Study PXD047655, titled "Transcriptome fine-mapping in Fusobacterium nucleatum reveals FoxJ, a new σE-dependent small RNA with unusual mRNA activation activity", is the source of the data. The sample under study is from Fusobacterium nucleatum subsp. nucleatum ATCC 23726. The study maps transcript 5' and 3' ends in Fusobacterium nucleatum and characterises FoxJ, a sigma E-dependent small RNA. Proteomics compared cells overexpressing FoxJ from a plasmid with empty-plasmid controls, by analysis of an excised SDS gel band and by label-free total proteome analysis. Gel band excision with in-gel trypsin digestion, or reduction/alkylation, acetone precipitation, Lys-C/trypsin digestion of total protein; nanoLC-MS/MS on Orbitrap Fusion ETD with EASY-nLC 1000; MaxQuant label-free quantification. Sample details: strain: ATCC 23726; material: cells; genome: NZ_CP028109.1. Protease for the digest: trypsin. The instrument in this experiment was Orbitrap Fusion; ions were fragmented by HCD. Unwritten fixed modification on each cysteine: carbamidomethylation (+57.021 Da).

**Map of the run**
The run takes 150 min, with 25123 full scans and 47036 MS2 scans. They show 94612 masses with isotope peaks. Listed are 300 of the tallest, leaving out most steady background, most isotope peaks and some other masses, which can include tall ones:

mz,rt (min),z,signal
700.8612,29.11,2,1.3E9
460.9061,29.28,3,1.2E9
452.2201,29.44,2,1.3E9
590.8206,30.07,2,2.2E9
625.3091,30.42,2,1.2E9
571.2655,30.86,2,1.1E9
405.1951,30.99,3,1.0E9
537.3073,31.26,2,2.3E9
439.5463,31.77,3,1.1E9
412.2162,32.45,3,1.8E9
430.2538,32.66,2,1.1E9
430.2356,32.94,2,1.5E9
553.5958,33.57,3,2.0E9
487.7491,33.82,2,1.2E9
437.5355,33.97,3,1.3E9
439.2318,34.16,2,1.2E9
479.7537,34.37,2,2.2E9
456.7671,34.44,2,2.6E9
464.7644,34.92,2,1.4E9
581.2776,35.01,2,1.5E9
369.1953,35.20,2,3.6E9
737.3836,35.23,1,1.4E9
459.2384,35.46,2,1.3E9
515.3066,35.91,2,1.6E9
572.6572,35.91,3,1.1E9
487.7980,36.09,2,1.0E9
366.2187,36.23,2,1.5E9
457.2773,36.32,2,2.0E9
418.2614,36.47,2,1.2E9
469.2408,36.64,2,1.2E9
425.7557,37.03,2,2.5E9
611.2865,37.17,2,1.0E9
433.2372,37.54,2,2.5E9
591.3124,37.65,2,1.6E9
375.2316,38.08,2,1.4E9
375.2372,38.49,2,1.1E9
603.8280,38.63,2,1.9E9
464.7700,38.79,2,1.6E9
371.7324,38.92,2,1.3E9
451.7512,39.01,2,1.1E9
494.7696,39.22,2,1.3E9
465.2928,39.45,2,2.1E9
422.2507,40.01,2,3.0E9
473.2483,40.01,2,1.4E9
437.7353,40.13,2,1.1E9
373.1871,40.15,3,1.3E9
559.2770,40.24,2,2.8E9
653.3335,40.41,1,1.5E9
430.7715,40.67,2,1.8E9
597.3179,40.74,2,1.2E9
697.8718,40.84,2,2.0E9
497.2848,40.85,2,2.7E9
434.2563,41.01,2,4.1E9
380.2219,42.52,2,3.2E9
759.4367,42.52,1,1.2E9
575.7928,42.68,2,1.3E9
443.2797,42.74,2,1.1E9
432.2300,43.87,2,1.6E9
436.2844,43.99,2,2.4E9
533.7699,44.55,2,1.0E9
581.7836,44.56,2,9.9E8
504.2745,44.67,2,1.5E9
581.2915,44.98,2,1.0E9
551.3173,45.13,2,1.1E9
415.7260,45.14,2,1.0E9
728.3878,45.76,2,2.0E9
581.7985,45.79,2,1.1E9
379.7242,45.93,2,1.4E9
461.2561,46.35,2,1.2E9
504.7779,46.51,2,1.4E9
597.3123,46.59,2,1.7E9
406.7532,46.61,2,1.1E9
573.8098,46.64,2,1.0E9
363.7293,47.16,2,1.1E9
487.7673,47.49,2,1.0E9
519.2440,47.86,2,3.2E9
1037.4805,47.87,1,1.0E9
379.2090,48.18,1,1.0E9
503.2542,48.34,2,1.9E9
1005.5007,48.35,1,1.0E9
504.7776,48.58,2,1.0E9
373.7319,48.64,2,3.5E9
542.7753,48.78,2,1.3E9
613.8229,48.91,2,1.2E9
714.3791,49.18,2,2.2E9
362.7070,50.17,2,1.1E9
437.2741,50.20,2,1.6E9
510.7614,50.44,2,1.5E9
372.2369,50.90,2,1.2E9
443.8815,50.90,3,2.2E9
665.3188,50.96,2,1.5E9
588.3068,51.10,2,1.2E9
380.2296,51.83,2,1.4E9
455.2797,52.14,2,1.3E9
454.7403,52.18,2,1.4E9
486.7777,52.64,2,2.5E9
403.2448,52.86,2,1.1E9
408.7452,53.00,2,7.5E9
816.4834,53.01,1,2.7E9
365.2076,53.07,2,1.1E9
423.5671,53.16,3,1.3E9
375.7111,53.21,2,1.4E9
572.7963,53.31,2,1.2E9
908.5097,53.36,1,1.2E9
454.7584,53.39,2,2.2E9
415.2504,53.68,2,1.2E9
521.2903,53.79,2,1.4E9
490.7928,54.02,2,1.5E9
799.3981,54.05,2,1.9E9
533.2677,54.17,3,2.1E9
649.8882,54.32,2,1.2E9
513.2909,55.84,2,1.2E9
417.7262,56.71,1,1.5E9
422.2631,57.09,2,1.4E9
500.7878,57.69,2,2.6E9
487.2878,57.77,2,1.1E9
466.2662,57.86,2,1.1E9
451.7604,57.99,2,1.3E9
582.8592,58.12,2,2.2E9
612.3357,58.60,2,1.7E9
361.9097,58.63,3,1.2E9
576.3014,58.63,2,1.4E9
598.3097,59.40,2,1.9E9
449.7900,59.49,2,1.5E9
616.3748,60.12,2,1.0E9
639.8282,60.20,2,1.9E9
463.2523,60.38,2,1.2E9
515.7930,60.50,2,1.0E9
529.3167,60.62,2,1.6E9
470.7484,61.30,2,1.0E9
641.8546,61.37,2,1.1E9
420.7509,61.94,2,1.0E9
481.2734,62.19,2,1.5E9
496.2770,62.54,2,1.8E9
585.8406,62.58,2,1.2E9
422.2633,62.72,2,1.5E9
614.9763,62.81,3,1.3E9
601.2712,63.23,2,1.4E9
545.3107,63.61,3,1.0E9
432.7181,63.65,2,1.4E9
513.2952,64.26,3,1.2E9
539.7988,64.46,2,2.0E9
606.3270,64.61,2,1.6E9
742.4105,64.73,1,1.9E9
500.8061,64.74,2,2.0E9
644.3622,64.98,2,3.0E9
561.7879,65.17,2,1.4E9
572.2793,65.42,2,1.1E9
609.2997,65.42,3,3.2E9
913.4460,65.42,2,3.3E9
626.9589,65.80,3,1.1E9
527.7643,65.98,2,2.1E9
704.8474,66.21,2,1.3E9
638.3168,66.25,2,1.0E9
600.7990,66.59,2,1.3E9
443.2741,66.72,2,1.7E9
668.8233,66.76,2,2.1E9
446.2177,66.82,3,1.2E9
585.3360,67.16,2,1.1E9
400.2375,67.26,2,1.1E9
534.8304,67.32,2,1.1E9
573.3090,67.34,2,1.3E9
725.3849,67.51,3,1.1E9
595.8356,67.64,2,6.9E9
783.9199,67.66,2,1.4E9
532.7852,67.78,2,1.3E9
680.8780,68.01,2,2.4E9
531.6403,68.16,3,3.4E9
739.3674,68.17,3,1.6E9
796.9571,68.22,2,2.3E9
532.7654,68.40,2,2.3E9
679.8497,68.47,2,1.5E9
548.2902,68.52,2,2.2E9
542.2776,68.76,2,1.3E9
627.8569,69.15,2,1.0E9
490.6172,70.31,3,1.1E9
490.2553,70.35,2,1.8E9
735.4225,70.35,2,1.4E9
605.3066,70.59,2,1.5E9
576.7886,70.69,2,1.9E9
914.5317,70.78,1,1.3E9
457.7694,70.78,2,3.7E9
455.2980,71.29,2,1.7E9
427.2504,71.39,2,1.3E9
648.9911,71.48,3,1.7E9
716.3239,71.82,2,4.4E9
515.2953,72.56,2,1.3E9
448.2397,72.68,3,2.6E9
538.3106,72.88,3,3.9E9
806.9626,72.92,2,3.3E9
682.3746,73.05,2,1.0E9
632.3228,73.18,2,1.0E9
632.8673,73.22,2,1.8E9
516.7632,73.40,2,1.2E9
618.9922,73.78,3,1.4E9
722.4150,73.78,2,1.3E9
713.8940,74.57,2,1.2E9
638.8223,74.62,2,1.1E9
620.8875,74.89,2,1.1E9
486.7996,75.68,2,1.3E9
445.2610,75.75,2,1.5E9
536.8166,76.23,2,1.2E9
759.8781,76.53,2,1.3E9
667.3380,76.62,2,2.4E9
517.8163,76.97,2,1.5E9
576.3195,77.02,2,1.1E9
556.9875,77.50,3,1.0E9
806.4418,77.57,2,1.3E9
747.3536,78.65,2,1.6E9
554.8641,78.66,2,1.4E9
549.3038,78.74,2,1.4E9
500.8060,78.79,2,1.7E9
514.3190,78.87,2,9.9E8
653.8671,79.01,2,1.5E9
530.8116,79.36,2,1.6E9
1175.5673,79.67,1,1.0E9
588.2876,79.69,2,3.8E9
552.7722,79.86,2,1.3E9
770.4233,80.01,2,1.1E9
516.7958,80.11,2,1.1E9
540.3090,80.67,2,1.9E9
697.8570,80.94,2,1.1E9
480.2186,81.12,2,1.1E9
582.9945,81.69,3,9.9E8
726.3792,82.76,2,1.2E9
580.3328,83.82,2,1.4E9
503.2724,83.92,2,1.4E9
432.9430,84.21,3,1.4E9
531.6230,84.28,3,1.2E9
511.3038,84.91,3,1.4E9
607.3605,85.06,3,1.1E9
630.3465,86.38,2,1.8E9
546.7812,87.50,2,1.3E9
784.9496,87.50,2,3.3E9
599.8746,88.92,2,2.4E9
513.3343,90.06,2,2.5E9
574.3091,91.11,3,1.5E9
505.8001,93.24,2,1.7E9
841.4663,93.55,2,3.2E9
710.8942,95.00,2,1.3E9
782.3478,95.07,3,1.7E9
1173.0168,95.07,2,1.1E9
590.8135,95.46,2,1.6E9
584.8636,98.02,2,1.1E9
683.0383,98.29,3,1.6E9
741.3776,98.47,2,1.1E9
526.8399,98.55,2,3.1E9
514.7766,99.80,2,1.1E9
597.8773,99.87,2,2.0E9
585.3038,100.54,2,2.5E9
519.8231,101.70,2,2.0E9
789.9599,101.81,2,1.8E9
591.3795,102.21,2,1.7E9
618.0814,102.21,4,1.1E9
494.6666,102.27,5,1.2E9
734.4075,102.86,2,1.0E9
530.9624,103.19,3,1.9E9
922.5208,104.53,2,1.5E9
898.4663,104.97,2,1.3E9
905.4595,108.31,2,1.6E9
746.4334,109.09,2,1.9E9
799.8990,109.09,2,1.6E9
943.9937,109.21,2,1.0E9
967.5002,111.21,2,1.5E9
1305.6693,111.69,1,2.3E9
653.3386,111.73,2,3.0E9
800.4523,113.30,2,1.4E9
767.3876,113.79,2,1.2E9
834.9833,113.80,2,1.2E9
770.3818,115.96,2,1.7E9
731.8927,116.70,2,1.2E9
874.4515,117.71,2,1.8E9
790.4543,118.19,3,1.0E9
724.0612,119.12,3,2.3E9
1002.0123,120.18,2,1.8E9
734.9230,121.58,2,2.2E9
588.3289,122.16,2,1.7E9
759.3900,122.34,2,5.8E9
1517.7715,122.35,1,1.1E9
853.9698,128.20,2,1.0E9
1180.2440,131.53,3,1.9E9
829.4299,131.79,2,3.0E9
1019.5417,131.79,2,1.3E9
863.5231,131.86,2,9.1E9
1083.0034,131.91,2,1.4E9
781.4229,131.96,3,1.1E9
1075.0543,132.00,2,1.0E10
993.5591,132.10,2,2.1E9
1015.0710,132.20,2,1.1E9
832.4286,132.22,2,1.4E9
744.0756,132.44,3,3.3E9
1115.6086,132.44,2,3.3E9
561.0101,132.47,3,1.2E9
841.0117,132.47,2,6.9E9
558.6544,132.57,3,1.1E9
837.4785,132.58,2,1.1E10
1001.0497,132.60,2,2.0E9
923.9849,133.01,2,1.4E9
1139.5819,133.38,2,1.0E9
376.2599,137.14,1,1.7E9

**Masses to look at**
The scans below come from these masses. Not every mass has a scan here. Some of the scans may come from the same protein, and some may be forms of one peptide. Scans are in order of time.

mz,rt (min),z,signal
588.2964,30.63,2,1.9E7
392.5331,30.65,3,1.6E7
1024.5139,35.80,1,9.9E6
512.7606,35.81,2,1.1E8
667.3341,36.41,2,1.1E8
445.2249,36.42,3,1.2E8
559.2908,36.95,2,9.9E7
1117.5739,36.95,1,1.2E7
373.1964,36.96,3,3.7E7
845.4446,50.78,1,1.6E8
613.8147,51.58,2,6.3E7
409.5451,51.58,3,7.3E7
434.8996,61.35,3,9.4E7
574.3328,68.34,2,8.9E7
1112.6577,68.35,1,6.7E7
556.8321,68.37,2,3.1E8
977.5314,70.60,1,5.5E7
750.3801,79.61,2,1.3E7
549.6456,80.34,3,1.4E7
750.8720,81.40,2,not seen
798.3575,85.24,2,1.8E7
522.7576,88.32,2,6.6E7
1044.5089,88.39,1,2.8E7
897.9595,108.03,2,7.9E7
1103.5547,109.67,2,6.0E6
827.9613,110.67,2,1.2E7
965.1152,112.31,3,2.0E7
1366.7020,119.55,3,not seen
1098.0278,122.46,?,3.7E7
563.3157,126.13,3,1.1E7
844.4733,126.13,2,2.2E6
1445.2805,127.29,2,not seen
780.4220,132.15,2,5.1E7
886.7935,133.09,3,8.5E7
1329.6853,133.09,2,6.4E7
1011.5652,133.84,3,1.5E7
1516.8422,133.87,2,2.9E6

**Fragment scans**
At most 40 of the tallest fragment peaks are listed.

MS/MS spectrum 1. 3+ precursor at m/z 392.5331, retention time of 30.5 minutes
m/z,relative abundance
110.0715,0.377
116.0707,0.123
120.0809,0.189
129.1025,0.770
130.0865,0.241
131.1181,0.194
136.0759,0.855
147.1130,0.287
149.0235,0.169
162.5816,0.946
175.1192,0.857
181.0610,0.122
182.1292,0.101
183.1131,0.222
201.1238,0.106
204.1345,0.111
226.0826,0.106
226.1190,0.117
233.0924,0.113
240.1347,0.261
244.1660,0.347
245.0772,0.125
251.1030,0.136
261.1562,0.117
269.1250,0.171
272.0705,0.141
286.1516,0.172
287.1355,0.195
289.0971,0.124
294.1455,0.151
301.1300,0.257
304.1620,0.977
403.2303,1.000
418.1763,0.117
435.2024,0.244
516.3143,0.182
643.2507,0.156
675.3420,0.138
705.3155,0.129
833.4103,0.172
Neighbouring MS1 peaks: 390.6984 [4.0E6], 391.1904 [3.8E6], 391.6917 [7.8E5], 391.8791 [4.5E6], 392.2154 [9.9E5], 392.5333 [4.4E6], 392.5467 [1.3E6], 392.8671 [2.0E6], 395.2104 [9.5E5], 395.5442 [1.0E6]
Interpreted peaks:
ion	m/z
y1 +R	175.1192
y2 +E	304.1620
y3 +V	403.2303
y4 +L	516.3143
b3 +KEC	418.1763
y2-H2O	286.1516
y2-NH3	287.1355
b2-H2O	240.1347
b5-NH3	643.2507
ID: KECQNLVER (99%)

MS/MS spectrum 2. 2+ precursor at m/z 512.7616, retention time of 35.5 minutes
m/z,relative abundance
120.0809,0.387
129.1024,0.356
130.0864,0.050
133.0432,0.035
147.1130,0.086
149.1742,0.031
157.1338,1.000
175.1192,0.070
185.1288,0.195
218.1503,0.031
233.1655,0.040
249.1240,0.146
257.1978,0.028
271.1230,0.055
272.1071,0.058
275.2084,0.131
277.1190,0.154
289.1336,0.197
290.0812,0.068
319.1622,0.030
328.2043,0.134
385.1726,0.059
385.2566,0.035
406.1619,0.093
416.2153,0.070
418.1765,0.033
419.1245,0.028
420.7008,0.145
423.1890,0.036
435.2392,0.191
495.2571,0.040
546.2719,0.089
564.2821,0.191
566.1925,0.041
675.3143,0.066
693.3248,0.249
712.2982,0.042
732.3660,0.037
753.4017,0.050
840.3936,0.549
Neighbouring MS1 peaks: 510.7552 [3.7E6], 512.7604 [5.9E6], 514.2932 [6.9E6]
Interpreted peaks:
ion	m/z
y1 +K	147.1130
y2 +K	275.2084
y3 +C	435.2392
y4 +E	564.2821
y5 +E	693.3248
y6 +F	840.3936
y6++	420.7008
b2 +AI	185.1288
y1-H2O	129.1024
y1-NH3	130.0864
y2-H2O	257.1978
y4-H2O	546.2719
y5-H2O	675.3143
a2	157.1338
int FE-CO	249.1240
int FE	277.1190
int CK	289.1336
int EC	290.0812
int FEE	406.1619
int ECK	418.1765
int EEC	419.1245
int FEEC	566.1925
F immonium	120.0809
C(cam) immonium	133.0432
ID: AIFEECKK (99%)

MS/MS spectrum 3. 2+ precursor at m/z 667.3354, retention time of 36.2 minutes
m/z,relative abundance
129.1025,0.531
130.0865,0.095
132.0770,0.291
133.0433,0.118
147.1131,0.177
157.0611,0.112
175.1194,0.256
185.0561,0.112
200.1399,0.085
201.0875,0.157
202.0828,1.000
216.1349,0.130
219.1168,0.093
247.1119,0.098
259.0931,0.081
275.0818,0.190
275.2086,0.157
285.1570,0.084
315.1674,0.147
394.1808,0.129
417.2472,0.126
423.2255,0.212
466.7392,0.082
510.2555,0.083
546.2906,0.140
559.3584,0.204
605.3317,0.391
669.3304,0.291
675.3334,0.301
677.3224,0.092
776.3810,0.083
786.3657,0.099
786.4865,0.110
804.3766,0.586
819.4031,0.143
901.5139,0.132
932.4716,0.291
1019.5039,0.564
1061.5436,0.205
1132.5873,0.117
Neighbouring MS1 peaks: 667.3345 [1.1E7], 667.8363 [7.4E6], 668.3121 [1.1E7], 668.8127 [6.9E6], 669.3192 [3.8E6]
Interpreted peaks:
ion	m/z
y1 +R	175.1194
y3 +IE	417.2472
y4 +E	546.2906
y5 +E	675.3334
y6 +E	804.3766
y7 +K	932.4716
y7++	466.7392
y8 +S	1019.5039
y8++	510.2555
y9 +L	1132.5873
b2 +SN	202.0828
b3 +L	315.1674
y6-H2O	786.3657
y6-NH3++	394.1808
b2-NH3	185.0561
int SK	216.1349
int EE	259.0931
ID: SNLSKEEEIER (99%)
Likely interfering peptide: NCCDNLGNIKK, 2+, precursor 668.31. Ions: y1 147.1131, b2 275.0818, y2 275.2086, y5 559.3584, y7 786.4865, y8 901.5139, y9 1061.5436

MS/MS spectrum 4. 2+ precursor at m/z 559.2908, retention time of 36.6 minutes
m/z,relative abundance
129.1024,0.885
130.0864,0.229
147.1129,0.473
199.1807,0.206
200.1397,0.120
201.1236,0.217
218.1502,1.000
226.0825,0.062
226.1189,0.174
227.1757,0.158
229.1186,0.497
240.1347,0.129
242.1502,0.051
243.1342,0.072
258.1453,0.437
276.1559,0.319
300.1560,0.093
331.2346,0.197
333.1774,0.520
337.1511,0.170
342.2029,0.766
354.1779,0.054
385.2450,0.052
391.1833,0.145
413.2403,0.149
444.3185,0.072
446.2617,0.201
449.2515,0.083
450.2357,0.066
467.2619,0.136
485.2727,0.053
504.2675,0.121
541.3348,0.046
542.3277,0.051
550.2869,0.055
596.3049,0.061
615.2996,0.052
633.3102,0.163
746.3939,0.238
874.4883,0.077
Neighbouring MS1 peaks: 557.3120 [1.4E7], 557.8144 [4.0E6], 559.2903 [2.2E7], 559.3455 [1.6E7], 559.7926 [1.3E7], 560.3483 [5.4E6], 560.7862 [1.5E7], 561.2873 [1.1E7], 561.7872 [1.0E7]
Interpreted peaks:
ion	m/z
y1 +K	147.1129
y2 +E	276.1559
y3 +D	391.1833
y4 +I	504.2675
y5 +E	633.3102
y6 +L	746.3939
y7 +K	874.4883
b4	485.2727
y1-H2O	129.1024
y1-NH3	130.0864
y2-H2O	258.1453
y5-H2O	615.2996
b2-H2O	226.0825
b3-H2O	354.1779
b4-H2O	467.2619
b5-H2O	596.3049
prec-H2O++	550.2869
ID: ENKLEIDEK (99%)

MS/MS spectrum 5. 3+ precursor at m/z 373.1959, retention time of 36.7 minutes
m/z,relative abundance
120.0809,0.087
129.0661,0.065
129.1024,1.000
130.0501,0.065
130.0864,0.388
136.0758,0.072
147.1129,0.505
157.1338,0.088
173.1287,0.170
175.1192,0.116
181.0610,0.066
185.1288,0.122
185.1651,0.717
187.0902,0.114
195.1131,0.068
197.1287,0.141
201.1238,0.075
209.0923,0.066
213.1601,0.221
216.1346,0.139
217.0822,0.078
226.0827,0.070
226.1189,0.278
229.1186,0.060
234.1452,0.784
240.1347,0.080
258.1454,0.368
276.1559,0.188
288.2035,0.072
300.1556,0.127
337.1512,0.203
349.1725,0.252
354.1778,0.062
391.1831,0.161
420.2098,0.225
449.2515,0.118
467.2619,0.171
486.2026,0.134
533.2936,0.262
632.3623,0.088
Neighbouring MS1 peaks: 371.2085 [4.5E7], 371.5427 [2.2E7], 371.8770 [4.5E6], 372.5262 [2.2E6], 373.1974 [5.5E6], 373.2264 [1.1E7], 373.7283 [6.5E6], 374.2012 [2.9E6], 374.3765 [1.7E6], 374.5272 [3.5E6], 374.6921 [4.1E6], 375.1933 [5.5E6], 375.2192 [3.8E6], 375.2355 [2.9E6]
The same neutral mass as scan 4, at another charge and at about the same time. The peaks in common include scan 4's y1, y2 and y3.
Interpreted peaks:
ion	m/z
y1 +K	147.1129
y2 +E	276.1559
y3 +D	391.1831
y1-H2O	129.1024
y1-NH3	130.0864
y2-H2O	258.1454
y3-H2O++	187.0902
b2-H2O	226.0827
b3-H2O	354.1778
b4-H2O	467.2619
ID: ENKLEIDEK (90%)

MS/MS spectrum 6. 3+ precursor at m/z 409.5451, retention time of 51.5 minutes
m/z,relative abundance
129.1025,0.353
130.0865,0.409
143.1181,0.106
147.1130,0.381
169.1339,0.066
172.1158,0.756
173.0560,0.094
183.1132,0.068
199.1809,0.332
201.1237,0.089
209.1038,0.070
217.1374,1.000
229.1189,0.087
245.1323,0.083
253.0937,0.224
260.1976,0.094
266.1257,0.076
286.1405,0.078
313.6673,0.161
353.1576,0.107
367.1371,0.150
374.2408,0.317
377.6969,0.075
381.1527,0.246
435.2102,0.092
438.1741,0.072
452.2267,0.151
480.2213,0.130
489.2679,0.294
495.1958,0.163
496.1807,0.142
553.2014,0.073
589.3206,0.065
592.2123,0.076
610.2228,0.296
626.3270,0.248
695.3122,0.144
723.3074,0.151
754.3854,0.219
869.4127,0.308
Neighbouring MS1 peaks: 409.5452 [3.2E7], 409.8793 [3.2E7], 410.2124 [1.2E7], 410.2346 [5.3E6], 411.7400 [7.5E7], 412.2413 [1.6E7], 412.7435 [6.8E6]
Interpreted peaks:
ion	m/z
y1 +K	147.1130
y2 +I	260.1976
y4 +GG	374.2408
y5 +D	489.2679
y6 +H	626.3270
y6++	313.6673
y8 +GA	754.3854
y8++	377.6969
y9 +D	869.4127
y9++	435.2102
b2 +ML	245.1323
y1-H2O	129.1025
y1-NH3	130.0865
a2	217.1374
int DG	173.0560
int ID-CO	201.1237
int AH	209.1038
int ID	229.1189
int HD	253.0937
int GAH	266.1257
int IDG	286.1405
int HDGG	367.1371
int DGAH	381.1527
ID: MLIDGAHDGGIK (99%)

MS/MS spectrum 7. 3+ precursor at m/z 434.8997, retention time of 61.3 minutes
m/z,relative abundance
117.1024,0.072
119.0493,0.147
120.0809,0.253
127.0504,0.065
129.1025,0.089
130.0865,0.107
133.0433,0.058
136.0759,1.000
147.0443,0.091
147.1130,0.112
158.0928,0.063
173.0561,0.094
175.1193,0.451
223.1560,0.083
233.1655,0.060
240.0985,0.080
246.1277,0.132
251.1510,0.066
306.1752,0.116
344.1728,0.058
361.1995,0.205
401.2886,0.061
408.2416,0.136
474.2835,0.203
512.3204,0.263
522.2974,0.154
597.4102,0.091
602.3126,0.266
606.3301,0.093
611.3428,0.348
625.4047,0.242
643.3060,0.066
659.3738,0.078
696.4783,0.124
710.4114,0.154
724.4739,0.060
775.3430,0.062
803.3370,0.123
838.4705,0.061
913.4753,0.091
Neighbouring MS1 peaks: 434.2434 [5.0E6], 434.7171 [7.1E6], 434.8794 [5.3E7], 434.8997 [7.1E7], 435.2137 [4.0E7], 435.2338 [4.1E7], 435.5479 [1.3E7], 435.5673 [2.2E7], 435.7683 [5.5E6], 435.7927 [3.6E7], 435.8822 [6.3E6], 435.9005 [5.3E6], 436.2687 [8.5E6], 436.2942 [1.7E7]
Interpreted peaks:
ion	m/z
y1 +R	175.1193
y3 +IL	401.2886
y5 +EE	659.3738
y6++ +R	408.2416
y8++ +LD	522.2974
y9++ +C	602.3126
y1-NH3	158.0928
y4-H2O	512.3204
y7-NH3	913.4753
C(cam) immonium	133.0433
ID: VCLDREEILR (99%)
Likely interfering peptide: YGDEQVHIWR, 3+, precursor 434.88. Ions: y2 361.1995, y3 474.2835, y4 611.3428, y5 710.4114, y6 838.4705

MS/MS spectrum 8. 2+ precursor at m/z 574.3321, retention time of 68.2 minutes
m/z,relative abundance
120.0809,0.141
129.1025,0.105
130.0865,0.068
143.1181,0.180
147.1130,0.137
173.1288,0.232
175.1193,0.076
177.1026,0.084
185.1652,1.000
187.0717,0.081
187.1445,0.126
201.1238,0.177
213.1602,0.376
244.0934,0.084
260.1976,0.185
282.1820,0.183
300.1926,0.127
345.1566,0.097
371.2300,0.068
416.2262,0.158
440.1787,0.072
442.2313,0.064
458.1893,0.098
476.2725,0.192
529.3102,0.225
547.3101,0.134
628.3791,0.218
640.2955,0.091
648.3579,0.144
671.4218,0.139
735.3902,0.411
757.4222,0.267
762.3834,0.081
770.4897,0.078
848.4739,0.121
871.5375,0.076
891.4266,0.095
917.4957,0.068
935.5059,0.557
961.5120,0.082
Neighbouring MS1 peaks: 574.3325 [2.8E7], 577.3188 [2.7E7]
Interpreted peaks:
ion	m/z
y1 +K	147.1130
y2 +I	260.1976
y4 +SE	476.2725
y5 +A	547.3101
y6 +T	648.3579
y7 +S	735.3902
y8 +L	848.4739
y9 +S	935.5059
b2 +VL	213.1602
b3 +S	300.1926
y1-H2O	129.1025
y1-NH3	130.0865
y3-H2O	371.2300
y8-NH3++	416.2262
y9-H2O	917.4957
b3-H2O	282.1820
a2	185.1652
int LS-CO	173.1288
int LS	201.1238
ID: VLSLSTASEIK (99%)

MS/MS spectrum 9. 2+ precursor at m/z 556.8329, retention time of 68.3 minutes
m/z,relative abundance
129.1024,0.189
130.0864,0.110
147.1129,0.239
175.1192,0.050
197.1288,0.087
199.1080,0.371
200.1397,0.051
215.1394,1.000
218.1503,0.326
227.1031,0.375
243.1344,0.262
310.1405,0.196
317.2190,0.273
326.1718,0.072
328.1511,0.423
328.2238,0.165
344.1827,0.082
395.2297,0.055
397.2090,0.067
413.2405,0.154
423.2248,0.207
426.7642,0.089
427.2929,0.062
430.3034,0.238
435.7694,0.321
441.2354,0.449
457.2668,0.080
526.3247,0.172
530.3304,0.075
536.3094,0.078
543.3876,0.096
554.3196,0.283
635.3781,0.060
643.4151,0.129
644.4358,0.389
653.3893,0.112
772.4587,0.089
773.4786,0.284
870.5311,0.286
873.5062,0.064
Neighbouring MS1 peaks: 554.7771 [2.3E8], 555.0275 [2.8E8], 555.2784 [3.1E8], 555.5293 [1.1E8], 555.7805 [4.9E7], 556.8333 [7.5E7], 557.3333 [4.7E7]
Interpreted peaks:
ion	m/z
y1 +K	147.1129
y2 +A	218.1503
y3 +V	317.2190
y4 +I	430.3034
y5 +I	543.3876
y6 +T	644.4358
y7 +E	773.4786
y8 +P	870.5311
y8++	435.7694
b2 +LE	243.1344
y1-H2O	129.1024
y1-NH3	130.0864
y2-H2O	200.1397
y8-H2O++	426.7642
a2	215.1394
int EP-CO	199.1080
int EP	227.1031
int PET-H2O	310.1405
int ETI-H2O	326.1718
int PET	328.1511
int TII	328.2238
int ETI	344.1827
int TIIV	427.2929
int PETI	441.2354
int ETII	457.2668
int PETII	554.3196
int PETIIV	653.3893
ID: LEPETIIVAK (99%)

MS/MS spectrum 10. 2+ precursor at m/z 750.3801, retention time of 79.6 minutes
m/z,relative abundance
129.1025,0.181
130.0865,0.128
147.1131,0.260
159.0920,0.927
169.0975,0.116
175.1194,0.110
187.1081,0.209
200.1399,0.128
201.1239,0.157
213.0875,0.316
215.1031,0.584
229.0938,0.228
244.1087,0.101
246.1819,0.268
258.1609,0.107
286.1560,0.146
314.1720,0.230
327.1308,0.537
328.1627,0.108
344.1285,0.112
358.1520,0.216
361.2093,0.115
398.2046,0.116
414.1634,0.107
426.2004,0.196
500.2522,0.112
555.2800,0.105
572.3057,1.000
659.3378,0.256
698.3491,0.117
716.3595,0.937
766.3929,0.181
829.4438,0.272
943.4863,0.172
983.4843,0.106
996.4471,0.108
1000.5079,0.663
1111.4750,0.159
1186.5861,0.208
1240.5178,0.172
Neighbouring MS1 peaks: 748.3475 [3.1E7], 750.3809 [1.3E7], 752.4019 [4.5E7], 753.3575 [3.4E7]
Interpreted peaks:
ion	m/z
y1 +K	147.1131
y2 +V	246.1819
y3 +D	361.2093
y5 +PN	572.3057
y6 +S	659.3378
y7 +G	716.3595
y8 +I	829.4438
y9 +N	943.4863
y10 +G	1000.5079
y11 +W	1186.5861
b2 +VD	215.1031
b3 +V	314.1720
b4 +W	500.2522
y1-H2O	129.1025
y1-NH3	130.0865
y5-NH3	555.2800
y7-H2O	698.3491
y10-NH3	983.4843
b7-H2O	766.3929
a2	187.1081
int WG	244.1087
int VW-CO	258.1609
int VW	286.1560
int PND	327.1308
int WGN	358.1520
int SPND	414.1634
int PNDV	426.2004
W immonium	159.0920
ID: VDVWGNIGSPNDVK (99%)

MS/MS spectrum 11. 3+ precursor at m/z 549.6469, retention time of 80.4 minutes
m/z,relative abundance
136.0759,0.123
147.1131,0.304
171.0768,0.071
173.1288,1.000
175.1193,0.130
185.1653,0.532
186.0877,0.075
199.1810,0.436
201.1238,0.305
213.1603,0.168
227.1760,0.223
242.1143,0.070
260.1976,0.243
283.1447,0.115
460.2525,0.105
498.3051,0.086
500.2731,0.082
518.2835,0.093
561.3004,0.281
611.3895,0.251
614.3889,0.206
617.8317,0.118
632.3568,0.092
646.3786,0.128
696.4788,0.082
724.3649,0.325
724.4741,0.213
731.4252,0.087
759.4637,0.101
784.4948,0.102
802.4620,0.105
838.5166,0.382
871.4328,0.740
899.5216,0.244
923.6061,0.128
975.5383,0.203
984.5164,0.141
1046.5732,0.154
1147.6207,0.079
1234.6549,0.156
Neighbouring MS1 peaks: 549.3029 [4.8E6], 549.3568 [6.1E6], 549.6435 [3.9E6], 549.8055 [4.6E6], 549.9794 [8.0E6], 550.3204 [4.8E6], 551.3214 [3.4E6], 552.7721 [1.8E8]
Compared with scan 8, this peptide measures about 499.27 Da heavier. The peaks in common include scan 8's b2, y1 and y2. Moved by the same mass: that scan's y4 to 975.5383 (y8 here), y5 to 1046.5732 (y9 here), y6 to 1147.6207 (y10 here), y7 to 1234.6549 (y11 here).
Interpreted peaks:
ion	m/z
y1 +K	147.1131
y2 +I	260.1976
y4 +EE	518.2835
y5 +K	646.3786
y6 +I	759.4637
y8 +SE	975.5383
y9 +A	1046.5732
y10 +T	1147.6207
y11 +S	1234.6549
y11++	617.8317
b2 +VL	213.1603
y4-H2O	500.2731
a2	185.1653
ID: VLSLSTASEIKEEIK (99%)
Likely interfering peptide: ILFYTGVER, 2+, precursor 549.30. Ions: y1 175.1193, b2 227.1760, y4 460.2525, y5 561.3004, y6 724.3649, y7 871.4328, y8 984.5164

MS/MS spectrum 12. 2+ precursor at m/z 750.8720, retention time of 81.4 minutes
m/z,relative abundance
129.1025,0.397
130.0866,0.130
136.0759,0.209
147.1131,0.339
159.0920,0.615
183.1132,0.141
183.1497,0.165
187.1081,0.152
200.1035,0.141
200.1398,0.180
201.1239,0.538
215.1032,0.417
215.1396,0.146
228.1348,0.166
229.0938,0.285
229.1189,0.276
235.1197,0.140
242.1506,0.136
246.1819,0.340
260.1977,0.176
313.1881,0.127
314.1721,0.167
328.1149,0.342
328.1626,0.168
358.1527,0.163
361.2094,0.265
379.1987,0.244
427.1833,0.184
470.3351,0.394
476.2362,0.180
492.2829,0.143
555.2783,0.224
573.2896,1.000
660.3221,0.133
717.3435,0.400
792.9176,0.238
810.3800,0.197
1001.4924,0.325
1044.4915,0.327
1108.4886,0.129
Against scan 10, the neutral mass is about 0.98 Da heavier. The peaks in common include that scan's b2, b3, y1, y2 and y3. Shifted by that mass: that scan's y5 to 573.2896, y6 to 660.3221, y7 to 717.3435, y10 to 1001.4924.
Interpreted peaks:
ion	m/z
y1 +K	147.1131
y2 +V	246.1819
y3 +D	361.2094
y4 +N[Deamidated]	476.2362
y5 +P	573.2896
y6 +S	660.3221
y7 +G	717.3435
y10 +GNI	1001.4924
b2 +VD	215.1032
b3 +V	314.1721
y1-H2O	129.1025
y1-NH3	130.0866
y5-H2O	555.2783
a2	187.1081
int NI-CO	200.1398
int NI	228.1348
int PN[Deamidated]D	328.1149
int WGN	358.1527
int PN[Deamidated]DV	427.1833
W immonium	159.0920
ID: VDVWGNIGSPN[Deamidated]DVK (99%)

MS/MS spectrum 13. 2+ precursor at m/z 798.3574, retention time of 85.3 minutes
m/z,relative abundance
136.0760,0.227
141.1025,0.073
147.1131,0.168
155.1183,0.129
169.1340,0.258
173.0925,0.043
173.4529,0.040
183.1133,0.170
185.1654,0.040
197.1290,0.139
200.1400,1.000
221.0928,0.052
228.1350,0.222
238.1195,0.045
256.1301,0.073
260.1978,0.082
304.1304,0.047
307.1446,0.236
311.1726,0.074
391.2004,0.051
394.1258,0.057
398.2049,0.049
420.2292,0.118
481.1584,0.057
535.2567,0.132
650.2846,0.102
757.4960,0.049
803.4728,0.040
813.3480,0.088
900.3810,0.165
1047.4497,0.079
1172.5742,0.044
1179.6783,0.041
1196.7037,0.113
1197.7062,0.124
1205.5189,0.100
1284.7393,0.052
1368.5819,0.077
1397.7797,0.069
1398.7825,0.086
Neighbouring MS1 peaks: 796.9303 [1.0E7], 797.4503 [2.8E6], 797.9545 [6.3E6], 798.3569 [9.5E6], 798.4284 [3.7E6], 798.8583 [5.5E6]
Interpreted peaks:
ion	m/z
y1 +K	147.1131
y2 +C	307.1446
y3 +L	420.2292
y4 +D	535.2567
y5 +D	650.2846
y6 +Y	813.3480
y7 +S	900.3810
y8 +F	1047.4497
y10 +GT	1205.5189
y11 +Y	1368.5819
b2 +NI	228.1350
b3 +Y	391.2004
a2	200.1400
int YG	221.0928
int YDD	394.1258
int SYDD	481.1584
Y immonium	136.0760
ID: NIYGTFSYDDLCK (99%)

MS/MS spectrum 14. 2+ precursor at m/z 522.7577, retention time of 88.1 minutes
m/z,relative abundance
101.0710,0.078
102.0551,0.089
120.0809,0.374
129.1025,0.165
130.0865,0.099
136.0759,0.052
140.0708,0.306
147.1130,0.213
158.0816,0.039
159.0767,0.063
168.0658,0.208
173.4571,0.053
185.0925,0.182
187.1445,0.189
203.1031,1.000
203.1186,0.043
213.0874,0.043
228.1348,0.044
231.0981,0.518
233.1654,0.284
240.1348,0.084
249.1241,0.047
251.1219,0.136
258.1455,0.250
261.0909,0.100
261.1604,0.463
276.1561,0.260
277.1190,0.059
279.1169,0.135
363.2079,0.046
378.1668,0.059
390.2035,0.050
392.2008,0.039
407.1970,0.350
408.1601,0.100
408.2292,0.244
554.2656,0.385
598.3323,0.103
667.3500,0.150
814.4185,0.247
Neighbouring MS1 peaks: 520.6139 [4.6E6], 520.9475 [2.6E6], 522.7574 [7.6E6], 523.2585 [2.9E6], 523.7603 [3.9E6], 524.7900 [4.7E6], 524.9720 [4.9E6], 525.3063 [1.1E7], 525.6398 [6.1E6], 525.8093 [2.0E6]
Interpreted peaks:
ion	m/z
y1 +K	147.1130
y2 +E	276.1561
y3 +M	407.1970
y4 +F	554.2656
y5 +L	667.3500
y6 +F	814.4185
b2 +TE	231.0981
b3 +F	378.1668
y1-H2O	129.1025
y1-NH3	130.0865
y2-H2O	258.1455
b2-H2O	213.0874
a2	203.1031
int FL-CO	233.1654
int EF-CO	249.1241
int FM-CO	251.1219
int ME	261.0909
int FL	261.1604
int EF	277.1190
int FM	279.1169
int EFL	390.2035
int LFM	392.2008
int FME	408.1601
int FLF	408.2292
E immonium	102.0551
F immonium	120.0809
ID: TEFLFMEK (99%)

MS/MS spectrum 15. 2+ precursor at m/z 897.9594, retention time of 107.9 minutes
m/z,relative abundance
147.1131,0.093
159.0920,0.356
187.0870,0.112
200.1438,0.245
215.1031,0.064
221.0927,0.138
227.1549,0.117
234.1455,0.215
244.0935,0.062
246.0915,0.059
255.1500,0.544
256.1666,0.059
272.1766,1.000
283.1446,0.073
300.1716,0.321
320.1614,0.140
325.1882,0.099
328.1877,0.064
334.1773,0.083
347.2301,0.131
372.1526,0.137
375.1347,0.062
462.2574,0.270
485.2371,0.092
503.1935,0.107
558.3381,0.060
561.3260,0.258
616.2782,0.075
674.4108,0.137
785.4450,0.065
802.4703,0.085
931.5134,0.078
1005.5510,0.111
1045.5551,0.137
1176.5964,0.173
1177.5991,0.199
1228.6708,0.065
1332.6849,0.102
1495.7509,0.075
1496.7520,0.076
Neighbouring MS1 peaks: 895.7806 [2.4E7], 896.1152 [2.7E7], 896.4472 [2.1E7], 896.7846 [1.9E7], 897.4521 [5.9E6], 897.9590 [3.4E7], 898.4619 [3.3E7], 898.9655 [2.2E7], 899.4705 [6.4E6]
Interpreted peaks:
ion	m/z
y1 +K	147.1131
y2 +S	234.1455
y3 +L	347.2301
y4 +D	462.2574
y5 +V	561.3260
y6 +I	674.4108
y7 +Q	802.4703
y8 +E	931.5134
y9 +N	1045.5551
y10 +M	1176.5964
y12 +GV	1332.6849
y13 +Y	1495.7509
b2 +WL	300.1716
y7-NH3	785.4450
a2	272.1766
int VD	215.1031
int YG	221.0927
int NE	244.0935
int MN	246.0915
int YGV	320.1614
int IVD	328.1877
int LYG	334.1773
int NEQ	372.1526
int MNE	375.1347
int NEQI	485.2371
int MNEQ	503.1935
W immonium	159.0920
y10 M+1	1177.5991
y13 M+1	1496.7520
ID: WLYGVMNEQIVDLSK (99%)

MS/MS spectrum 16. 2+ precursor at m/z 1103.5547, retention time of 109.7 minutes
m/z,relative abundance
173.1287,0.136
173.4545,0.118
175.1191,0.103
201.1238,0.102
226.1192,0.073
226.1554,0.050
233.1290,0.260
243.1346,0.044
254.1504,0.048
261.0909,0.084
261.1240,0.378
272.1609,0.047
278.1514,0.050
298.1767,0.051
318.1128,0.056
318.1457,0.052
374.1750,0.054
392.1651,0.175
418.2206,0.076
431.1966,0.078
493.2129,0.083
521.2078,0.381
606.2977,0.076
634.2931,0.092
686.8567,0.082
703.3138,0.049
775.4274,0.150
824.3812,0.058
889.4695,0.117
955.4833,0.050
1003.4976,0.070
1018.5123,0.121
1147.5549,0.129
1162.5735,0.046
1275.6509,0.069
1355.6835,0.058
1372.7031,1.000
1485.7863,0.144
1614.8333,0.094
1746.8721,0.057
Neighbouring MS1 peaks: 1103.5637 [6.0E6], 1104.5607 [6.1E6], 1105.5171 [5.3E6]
Interpreted peaks:
ion	m/z
y1 +R	175.1191
y3 +GW	418.2206
y6 +PFL	775.4274
y7 +N	889.4695
y8 +E	1018.5123
y9 +E	1147.5549
y10 +K	1275.6509
y11 +P	1372.7031
y11++	686.8567
y12 +L	1485.7863
y13 +E	1614.8333
y16++ +PYM	1003.4976
b2 +SL	201.1238
b3 +P	298.1767
y11-NH3	1355.6835
b6-H2O	703.3138
a2	173.1287
int PK	226.1554
int PY-CO	233.1290
int EL	243.1346
int ME	261.0909
int PY	261.1240
int MEL	374.1750
int PYM	392.1651
int PYME	521.2078
int PYMEL	634.2931
ID: SLPYMELPKEENPFLGWR (99%)

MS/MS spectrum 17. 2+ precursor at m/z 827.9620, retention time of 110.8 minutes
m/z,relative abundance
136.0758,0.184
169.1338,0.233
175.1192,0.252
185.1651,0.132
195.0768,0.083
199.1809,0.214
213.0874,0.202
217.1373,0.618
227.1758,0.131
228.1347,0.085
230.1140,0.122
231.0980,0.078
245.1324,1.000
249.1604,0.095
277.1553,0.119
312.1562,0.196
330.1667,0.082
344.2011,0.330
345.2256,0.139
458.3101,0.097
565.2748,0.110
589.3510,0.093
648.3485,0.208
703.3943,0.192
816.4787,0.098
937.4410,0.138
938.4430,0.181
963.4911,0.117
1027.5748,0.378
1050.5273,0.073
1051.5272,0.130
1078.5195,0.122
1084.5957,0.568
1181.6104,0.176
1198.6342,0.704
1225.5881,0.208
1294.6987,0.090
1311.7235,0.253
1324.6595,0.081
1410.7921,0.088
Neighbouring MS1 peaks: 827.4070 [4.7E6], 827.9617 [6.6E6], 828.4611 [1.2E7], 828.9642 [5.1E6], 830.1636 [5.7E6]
Interpreted peaks:
ion	m/z
y1 +R	175.1192
y3 +GI	345.2256
y4 +L	458.3101
y5 +M	589.3510
y6 +N	703.3943
y7 +L	816.4787
y9 +PN	1027.5748
y10 +G	1084.5957
y11 +N	1198.6342
y12 +I	1311.7235
y13 +V	1410.7921
b2 +IM	245.1324
b3 +V	344.2011
y11-NH3	1181.6104
y12-NH3	1294.6987
a2	217.1373
int IN	228.1347
ID: IMVINGPNLNMLGIR (99%)

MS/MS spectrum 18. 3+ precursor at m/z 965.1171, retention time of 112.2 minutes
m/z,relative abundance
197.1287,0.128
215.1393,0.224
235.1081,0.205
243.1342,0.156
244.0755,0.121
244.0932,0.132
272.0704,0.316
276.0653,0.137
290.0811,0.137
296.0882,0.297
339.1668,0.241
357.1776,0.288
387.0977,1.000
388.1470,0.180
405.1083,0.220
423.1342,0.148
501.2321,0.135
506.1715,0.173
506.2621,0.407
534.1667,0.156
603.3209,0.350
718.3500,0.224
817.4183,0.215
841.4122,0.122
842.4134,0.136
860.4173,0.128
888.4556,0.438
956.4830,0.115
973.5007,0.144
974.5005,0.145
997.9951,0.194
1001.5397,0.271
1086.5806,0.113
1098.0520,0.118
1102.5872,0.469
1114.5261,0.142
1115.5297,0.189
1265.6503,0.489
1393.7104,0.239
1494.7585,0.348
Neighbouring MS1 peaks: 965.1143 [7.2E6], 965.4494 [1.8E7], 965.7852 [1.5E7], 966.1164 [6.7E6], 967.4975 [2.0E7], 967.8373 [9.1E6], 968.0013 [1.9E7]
Interpreted peaks:
ion	m/z
y5	603.3209
y6 +D	718.3500
y7 +V	817.4183
y8 +A	888.4556
y9 +L	1001.5397
y10 +T	1102.5872
y11 +Y	1265.6503
y12 +Q	1393.7104
y13 +T	1494.7585
y18++	997.9951
y20++ +SI	1098.0520
b2 +EC	290.0811
b3 +D	405.1083
b2-H2O	272.0704
b3-H2O	387.0977
b4-H2O	534.1667
int LT-H2O	197.1287
int LT	215.1393
int FS	235.1081
int NE	244.0932
int CD	276.0653
int GTND	388.1470
int CDF	423.1342
int LTQY	506.2621
ID: ECDFFSIGTNDLTQYTLAVDRGNEK (99%)

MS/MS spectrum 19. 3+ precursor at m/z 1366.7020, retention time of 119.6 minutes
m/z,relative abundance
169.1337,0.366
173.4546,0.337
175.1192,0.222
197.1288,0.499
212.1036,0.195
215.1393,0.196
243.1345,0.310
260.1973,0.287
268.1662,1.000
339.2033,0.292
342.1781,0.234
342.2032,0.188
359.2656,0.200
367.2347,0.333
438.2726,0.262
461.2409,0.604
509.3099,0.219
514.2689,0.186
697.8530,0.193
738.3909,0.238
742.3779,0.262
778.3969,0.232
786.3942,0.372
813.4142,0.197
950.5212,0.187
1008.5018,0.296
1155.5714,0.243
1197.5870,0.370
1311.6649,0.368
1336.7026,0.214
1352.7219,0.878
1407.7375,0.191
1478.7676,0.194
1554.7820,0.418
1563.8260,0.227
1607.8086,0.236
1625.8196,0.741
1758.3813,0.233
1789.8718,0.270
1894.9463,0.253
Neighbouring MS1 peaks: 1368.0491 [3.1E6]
Interpreted peaks: none
ID: no reliable match

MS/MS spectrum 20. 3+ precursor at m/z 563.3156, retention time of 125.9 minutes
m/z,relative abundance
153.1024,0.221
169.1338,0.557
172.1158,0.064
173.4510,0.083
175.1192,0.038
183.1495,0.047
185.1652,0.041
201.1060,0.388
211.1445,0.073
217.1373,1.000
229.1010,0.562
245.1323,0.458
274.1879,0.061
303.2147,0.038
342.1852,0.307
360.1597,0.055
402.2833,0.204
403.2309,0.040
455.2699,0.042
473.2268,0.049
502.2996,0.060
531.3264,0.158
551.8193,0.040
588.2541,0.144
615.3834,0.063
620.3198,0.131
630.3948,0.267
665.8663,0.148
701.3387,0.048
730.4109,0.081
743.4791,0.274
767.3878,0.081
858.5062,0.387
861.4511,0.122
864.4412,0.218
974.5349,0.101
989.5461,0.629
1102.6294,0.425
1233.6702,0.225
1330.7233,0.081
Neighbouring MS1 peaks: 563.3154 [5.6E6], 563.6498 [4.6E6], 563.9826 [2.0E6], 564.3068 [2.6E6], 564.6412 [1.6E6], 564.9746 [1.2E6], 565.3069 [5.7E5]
Interpreted peaks:
ion	m/z
y2 +RK	303.2147
y3 +V	402.2833
y4 +E	531.3264
y5 +V	630.3948
y6 +I	743.4791
y7 +D	858.5062
y8 +M	989.5461
y9 +I	1102.6294
y9++	551.8193
y10 +M	1233.6702
y11 +P	1330.7233
y11++	665.8663
b2 +IM	245.1323
b4 +LP	455.2699
a2	217.1373
int LP-CO	183.1495
int PM-CO	201.1060
int LP	211.1445
int PM	229.1010
int MLP	342.1852
int IMD	360.1597
int MLPM	473.2268
int PMIMD	588.2541
int PMIMDI	701.3387
ID: IMLPMIMDIVEVRK (99%)

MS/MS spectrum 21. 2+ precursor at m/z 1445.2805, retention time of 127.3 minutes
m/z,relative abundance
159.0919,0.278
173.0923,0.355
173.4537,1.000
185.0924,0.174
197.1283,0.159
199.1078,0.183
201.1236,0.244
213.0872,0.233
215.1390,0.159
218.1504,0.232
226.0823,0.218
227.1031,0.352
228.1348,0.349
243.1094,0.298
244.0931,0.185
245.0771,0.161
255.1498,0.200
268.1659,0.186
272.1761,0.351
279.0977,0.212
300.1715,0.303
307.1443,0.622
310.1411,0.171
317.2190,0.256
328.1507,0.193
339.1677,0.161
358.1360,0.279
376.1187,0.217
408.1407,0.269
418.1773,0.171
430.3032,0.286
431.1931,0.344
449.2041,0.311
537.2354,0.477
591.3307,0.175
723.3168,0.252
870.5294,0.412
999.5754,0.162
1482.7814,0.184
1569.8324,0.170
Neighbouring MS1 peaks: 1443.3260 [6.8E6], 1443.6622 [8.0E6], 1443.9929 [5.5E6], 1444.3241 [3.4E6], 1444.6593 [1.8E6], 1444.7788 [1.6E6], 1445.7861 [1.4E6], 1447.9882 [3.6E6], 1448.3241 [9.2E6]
Interpreted peaks:
ion	m/z
y2 +AK	218.1504
y3 +V	317.2190
y4 +I	430.3032
y8	870.5294
y9 +E	999.5754
b2 +WL	300.1715
y2-NH3	201.1236
a2	272.1761
int PET-H2O	310.1411
int PET	328.1507
W immonium	159.0919
ID: WLYGVMNEQIVDLSKLEPETIIVAK at M+1 (85%)

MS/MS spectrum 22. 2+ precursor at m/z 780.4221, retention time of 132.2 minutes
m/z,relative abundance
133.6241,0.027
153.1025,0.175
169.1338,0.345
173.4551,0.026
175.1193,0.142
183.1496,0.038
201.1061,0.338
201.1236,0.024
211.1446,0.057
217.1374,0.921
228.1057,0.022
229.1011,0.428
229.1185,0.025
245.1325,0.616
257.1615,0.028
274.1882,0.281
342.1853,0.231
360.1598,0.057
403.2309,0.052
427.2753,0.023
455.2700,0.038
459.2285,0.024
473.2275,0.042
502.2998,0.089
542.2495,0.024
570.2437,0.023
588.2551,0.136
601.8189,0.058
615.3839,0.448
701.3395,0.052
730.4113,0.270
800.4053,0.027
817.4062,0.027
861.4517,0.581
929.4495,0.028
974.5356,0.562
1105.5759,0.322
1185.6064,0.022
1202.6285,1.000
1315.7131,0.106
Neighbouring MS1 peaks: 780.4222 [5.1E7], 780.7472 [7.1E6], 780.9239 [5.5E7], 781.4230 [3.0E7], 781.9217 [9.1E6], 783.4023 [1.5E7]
Against scan 20, this peptide measures about 128.10 Da lighter. Recurring here: that scan's b2 and b4. Shifted by that mass: scan 20's y2 to 175.1193 (y1 here), y3 to 274.1882 (y2 here), y4 to 403.2309 (y3 here), y5 to 502.2998 (y4 here), y6 to 615.3839 (y5 here).
Interpreted peaks:
ion	m/z
y1 +R	175.1193
y2 +V	274.1882
y3 +E	403.2309
y4 +V	502.2998
y5 +I	615.3839
y6 +D	730.4113
y7 +M	861.4517
y8 +I	974.5356
y9 +M	1105.5759
y10 +P	1202.6285
y10++	601.8189
y11 +L	1315.7131
b2 +IM	245.1325
b4 +LP	455.2700
y2-NH3	257.1615
y10-NH3	1185.6064
a2	217.1374
a4	427.2753
int LP-CO	183.1496
int PM-CO	201.1061
int DI-CO	201.1236
int LP	211.1446
int PM	229.1011
int DI	229.1185
int MLP	342.1853
int IMD	360.1598
int MDIV	459.2285
int MLPM	473.2275
int PMIMD	588.2551
int PMIMDI	701.3395
ID: IMLPMIMDIVEVR (99%)

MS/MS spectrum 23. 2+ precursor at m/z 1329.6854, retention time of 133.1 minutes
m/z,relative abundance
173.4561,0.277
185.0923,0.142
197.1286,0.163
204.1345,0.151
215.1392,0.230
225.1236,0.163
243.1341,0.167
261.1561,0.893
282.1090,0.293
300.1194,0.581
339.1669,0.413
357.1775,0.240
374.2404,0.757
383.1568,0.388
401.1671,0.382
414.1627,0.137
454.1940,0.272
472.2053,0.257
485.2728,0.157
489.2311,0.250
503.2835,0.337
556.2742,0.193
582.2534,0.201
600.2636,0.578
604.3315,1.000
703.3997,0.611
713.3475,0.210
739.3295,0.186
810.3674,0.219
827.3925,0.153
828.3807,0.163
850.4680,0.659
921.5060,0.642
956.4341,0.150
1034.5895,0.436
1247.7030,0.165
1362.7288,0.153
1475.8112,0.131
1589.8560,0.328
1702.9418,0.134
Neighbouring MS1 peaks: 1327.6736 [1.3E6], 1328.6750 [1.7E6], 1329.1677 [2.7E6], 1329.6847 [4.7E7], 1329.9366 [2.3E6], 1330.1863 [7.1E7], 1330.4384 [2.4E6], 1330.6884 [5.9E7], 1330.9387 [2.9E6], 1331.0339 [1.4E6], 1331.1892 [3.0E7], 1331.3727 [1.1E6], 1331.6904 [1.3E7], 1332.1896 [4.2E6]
Interpreted peaks:
ion	m/z
y2 +GK	204.1345
y3 +G	261.1561
y4 +I	374.2404
y5 +E	503.2835
y6 +T	604.3315
y7 +V	703.3997
y8 +F	850.4680
y9 +A	921.5060
y10 +L	1034.5895
y12 +NV	1247.7030
y13 +D	1362.7288
y14 +L	1475.8112
y15 +N	1589.8560
y16 +I	1702.9418
b2 +EL	243.1341
b3 +N	357.1775
b8	828.3807
b9 +Q	956.4341
y5-H2O	485.2728
b2-H2O	225.1236
b3-H2O	339.1669
b7-H2O	739.3295
b8-H2O	810.3674
a2	215.1392
int PS	185.0923
int PSD-H2O	282.1090
int PSD	300.1194
int PSDT	401.1671
int NPSD	414.1627
int PSDTA	472.2053
int PSDTAQ	600.2636
ID: ELNPSDTAQINLDNVLAFVTEIGGK (99%)

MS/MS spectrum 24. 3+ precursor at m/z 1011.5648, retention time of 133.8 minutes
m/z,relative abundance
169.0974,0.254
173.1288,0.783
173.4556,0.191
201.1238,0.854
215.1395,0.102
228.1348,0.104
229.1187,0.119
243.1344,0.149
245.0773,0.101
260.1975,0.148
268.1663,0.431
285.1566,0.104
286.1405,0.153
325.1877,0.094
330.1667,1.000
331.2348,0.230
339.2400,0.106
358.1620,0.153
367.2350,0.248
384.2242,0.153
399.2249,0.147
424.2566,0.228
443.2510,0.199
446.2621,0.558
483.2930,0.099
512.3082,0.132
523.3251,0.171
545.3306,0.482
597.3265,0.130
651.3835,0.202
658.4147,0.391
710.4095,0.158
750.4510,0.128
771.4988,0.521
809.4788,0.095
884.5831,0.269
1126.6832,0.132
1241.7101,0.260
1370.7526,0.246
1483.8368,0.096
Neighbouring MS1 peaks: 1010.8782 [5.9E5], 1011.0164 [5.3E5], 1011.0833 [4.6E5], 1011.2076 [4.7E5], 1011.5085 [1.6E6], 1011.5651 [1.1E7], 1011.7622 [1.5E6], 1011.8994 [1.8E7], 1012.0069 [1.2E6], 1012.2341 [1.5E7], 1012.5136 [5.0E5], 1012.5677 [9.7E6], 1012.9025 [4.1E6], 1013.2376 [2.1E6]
Interpreted peaks:
ion	m/z
y2 +LK	260.1975
y3 +A	331.2348
y4 +D	446.2621
y5 +V	545.3306
y6 +I	658.4147
y7 +L	771.4988
y8 +I	884.5831
y10 +NQ	1126.6832
y11 +D	1241.7101
y12 +E	1370.7526
y13 +L	1483.8368
b2 +SL	201.1238
b3 +E	330.1667
b4 +L	443.2510
b7 +PAV	710.4095
b8 +V	809.4788
a2	173.1288
int PA	169.0974
int LE-CO	215.1395
int VGA	228.1348
int LD	229.1187
int LE	243.1344
int DE	245.0773
int PAV	268.1663
int GVGA	285.1566
int VDA	286.1405
int LDE	358.1620
int PAVV	367.2350
int AVLD	399.2249
int PAVVG	424.2566
int PAVVGV	523.3251
ID: SLELPAVVGVGAVLDELEDNQILIVDALK (70%); or SLELPAVVGVGAVLDELEDNQILIVDAIK (25%)

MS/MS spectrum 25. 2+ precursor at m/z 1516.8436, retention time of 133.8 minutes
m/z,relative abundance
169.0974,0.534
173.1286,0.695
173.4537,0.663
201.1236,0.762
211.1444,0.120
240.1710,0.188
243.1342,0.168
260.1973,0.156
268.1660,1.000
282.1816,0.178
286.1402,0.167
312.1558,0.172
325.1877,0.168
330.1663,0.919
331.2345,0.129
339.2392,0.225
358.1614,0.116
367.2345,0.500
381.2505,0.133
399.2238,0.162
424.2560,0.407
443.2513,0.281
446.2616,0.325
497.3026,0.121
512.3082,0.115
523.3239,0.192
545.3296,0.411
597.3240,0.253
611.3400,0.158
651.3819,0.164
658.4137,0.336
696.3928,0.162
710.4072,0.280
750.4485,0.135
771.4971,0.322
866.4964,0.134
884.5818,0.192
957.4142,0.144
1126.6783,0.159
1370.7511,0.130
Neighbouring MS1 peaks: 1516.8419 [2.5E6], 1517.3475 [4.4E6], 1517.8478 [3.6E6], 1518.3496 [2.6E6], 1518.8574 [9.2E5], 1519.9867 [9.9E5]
Interpreted peaks:
ion	m/z
y2 +LK	260.1973
y3 +A	331.2345
y4 +D	446.2616
y5 +V	545.3296
y6 +I	658.4137
y7 +L	771.4971
y8 +I	884.5818
y10 +NQ	1126.6783
y12 +ED	1370.7511
b2 +SL	201.1236
b3 +E	330.1663
b4 +L	443.2513
b6 +PA	611.3400
b7 +V	710.4072
b9 +VG	866.4964
b3-H2O	312.1558
a2	173.1286
int PA	169.0974
int LP	211.1444
int LE	243.1342
int PAV	268.1660
int LPA	282.1816
int VDA	286.1402
int LDE	358.1614
int PAVV	367.2345
int LPAV	381.2505
int AVLD	399.2238
int PAVVG	424.2560
int PAVVGV	523.3239
ID: SLELPAVVGVGAVLDELEDNQILIVDALK (70%); or SLELPAVVGVGAVLDELEDNQILIVDAIK (25%)

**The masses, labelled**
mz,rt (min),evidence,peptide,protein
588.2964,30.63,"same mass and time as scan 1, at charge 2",KECQNLVER,ptsP
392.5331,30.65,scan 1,KECQNLVER,ptsP
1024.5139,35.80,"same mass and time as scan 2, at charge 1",AIFEECKK,ptsP
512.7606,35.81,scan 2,AIFEECKK,ptsP
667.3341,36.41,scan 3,SNLSKEEEIER,ptsP
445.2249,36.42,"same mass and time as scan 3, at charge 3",SNLSKEEEIER,ptsP
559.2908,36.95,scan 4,ENKLEIDEK,ptsP
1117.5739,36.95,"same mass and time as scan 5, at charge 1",ENKLEIDEK,ptsP
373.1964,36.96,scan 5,ENKLEIDEK,ptsP
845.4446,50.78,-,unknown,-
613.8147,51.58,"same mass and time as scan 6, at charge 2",MLIDGAHDGGIK,ptsP
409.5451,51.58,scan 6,MLIDGAHDGGIK,ptsP
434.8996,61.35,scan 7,VCLDREEILR,ptsP
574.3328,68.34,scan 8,VLSLSTASEIK,ptsP
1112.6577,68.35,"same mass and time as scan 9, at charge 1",LEPETIIVAK,ptsP
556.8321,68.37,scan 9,LEPETIIVAK,ptsP
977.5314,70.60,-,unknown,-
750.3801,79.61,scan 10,VDVWGNIGSPNDVK,ptsP
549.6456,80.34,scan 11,VLSLSTASEIKEEIK,ptsP
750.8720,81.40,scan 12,VDVWGNIGSPN[Deamidated]DVK,ptsP
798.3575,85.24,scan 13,NIYGTFSYDDLCK,aroQ
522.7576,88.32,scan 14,TEFLFMEK,ptsP
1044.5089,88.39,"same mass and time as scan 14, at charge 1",TEFLFMEK,ptsP
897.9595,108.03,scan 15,WLYGVMNEQIVDLSK,ptsP
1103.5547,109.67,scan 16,SLPYMELPKEENPFLGWR,ptsP
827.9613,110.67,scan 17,IMVINGPNLNMLGIR,aroQ
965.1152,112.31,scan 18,ECDFFSIGTNDLTQYTLAVDRGNEK,ptsP
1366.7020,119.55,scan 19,unknown,-
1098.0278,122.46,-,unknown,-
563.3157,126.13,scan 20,IMLPMIMDIVEVRK,ptsP
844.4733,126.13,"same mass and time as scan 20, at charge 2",IMLPMIMDIVEVRK,ptsP
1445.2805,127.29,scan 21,WLYGVMNEQIVDLSKLEPETIIVAK at M+1,ptsP
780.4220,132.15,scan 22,IMLPMIMDIVEVR,ptsP
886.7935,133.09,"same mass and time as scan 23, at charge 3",ELNPSDTAQINLDNVLAFVTEIGGK,ptsP
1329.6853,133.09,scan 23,ELNPSDTAQINLDNVLAFVTEIGGK,ptsP
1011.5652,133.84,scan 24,SLELPAVVGVGAVLDELEDNQILIVDALK (I or L uncertain),ptsP
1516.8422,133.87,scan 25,SLELPAVVGVGAVLDELEDNQILIVDALK (I or L uncertain),ptsP

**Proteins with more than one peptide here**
- Scans 1, 2, 3, 4, 5, 6, 7, 8, 9, 10, 11, 12, 14, 15, 16, 18, 20, 21, 22, 23, 24 and 25: 19 peptides of Phosphoenolpyruvate-protein phosphotransferase (ptsP, D5RFR8). These scans cover residues 26-45, 140-189, 199-227, 272-285, 300-307, 344-361, 365-374, 391-404, 407-414, 448-472, 490-501 and 546-569 of its 575 residues.
- Scans 13 and 17: 2 peptides of 3-dehydroquinate dehydratase (aroQ, Q8RH64). These scans cover residues 3-17 and 20-32 of its 147 residues.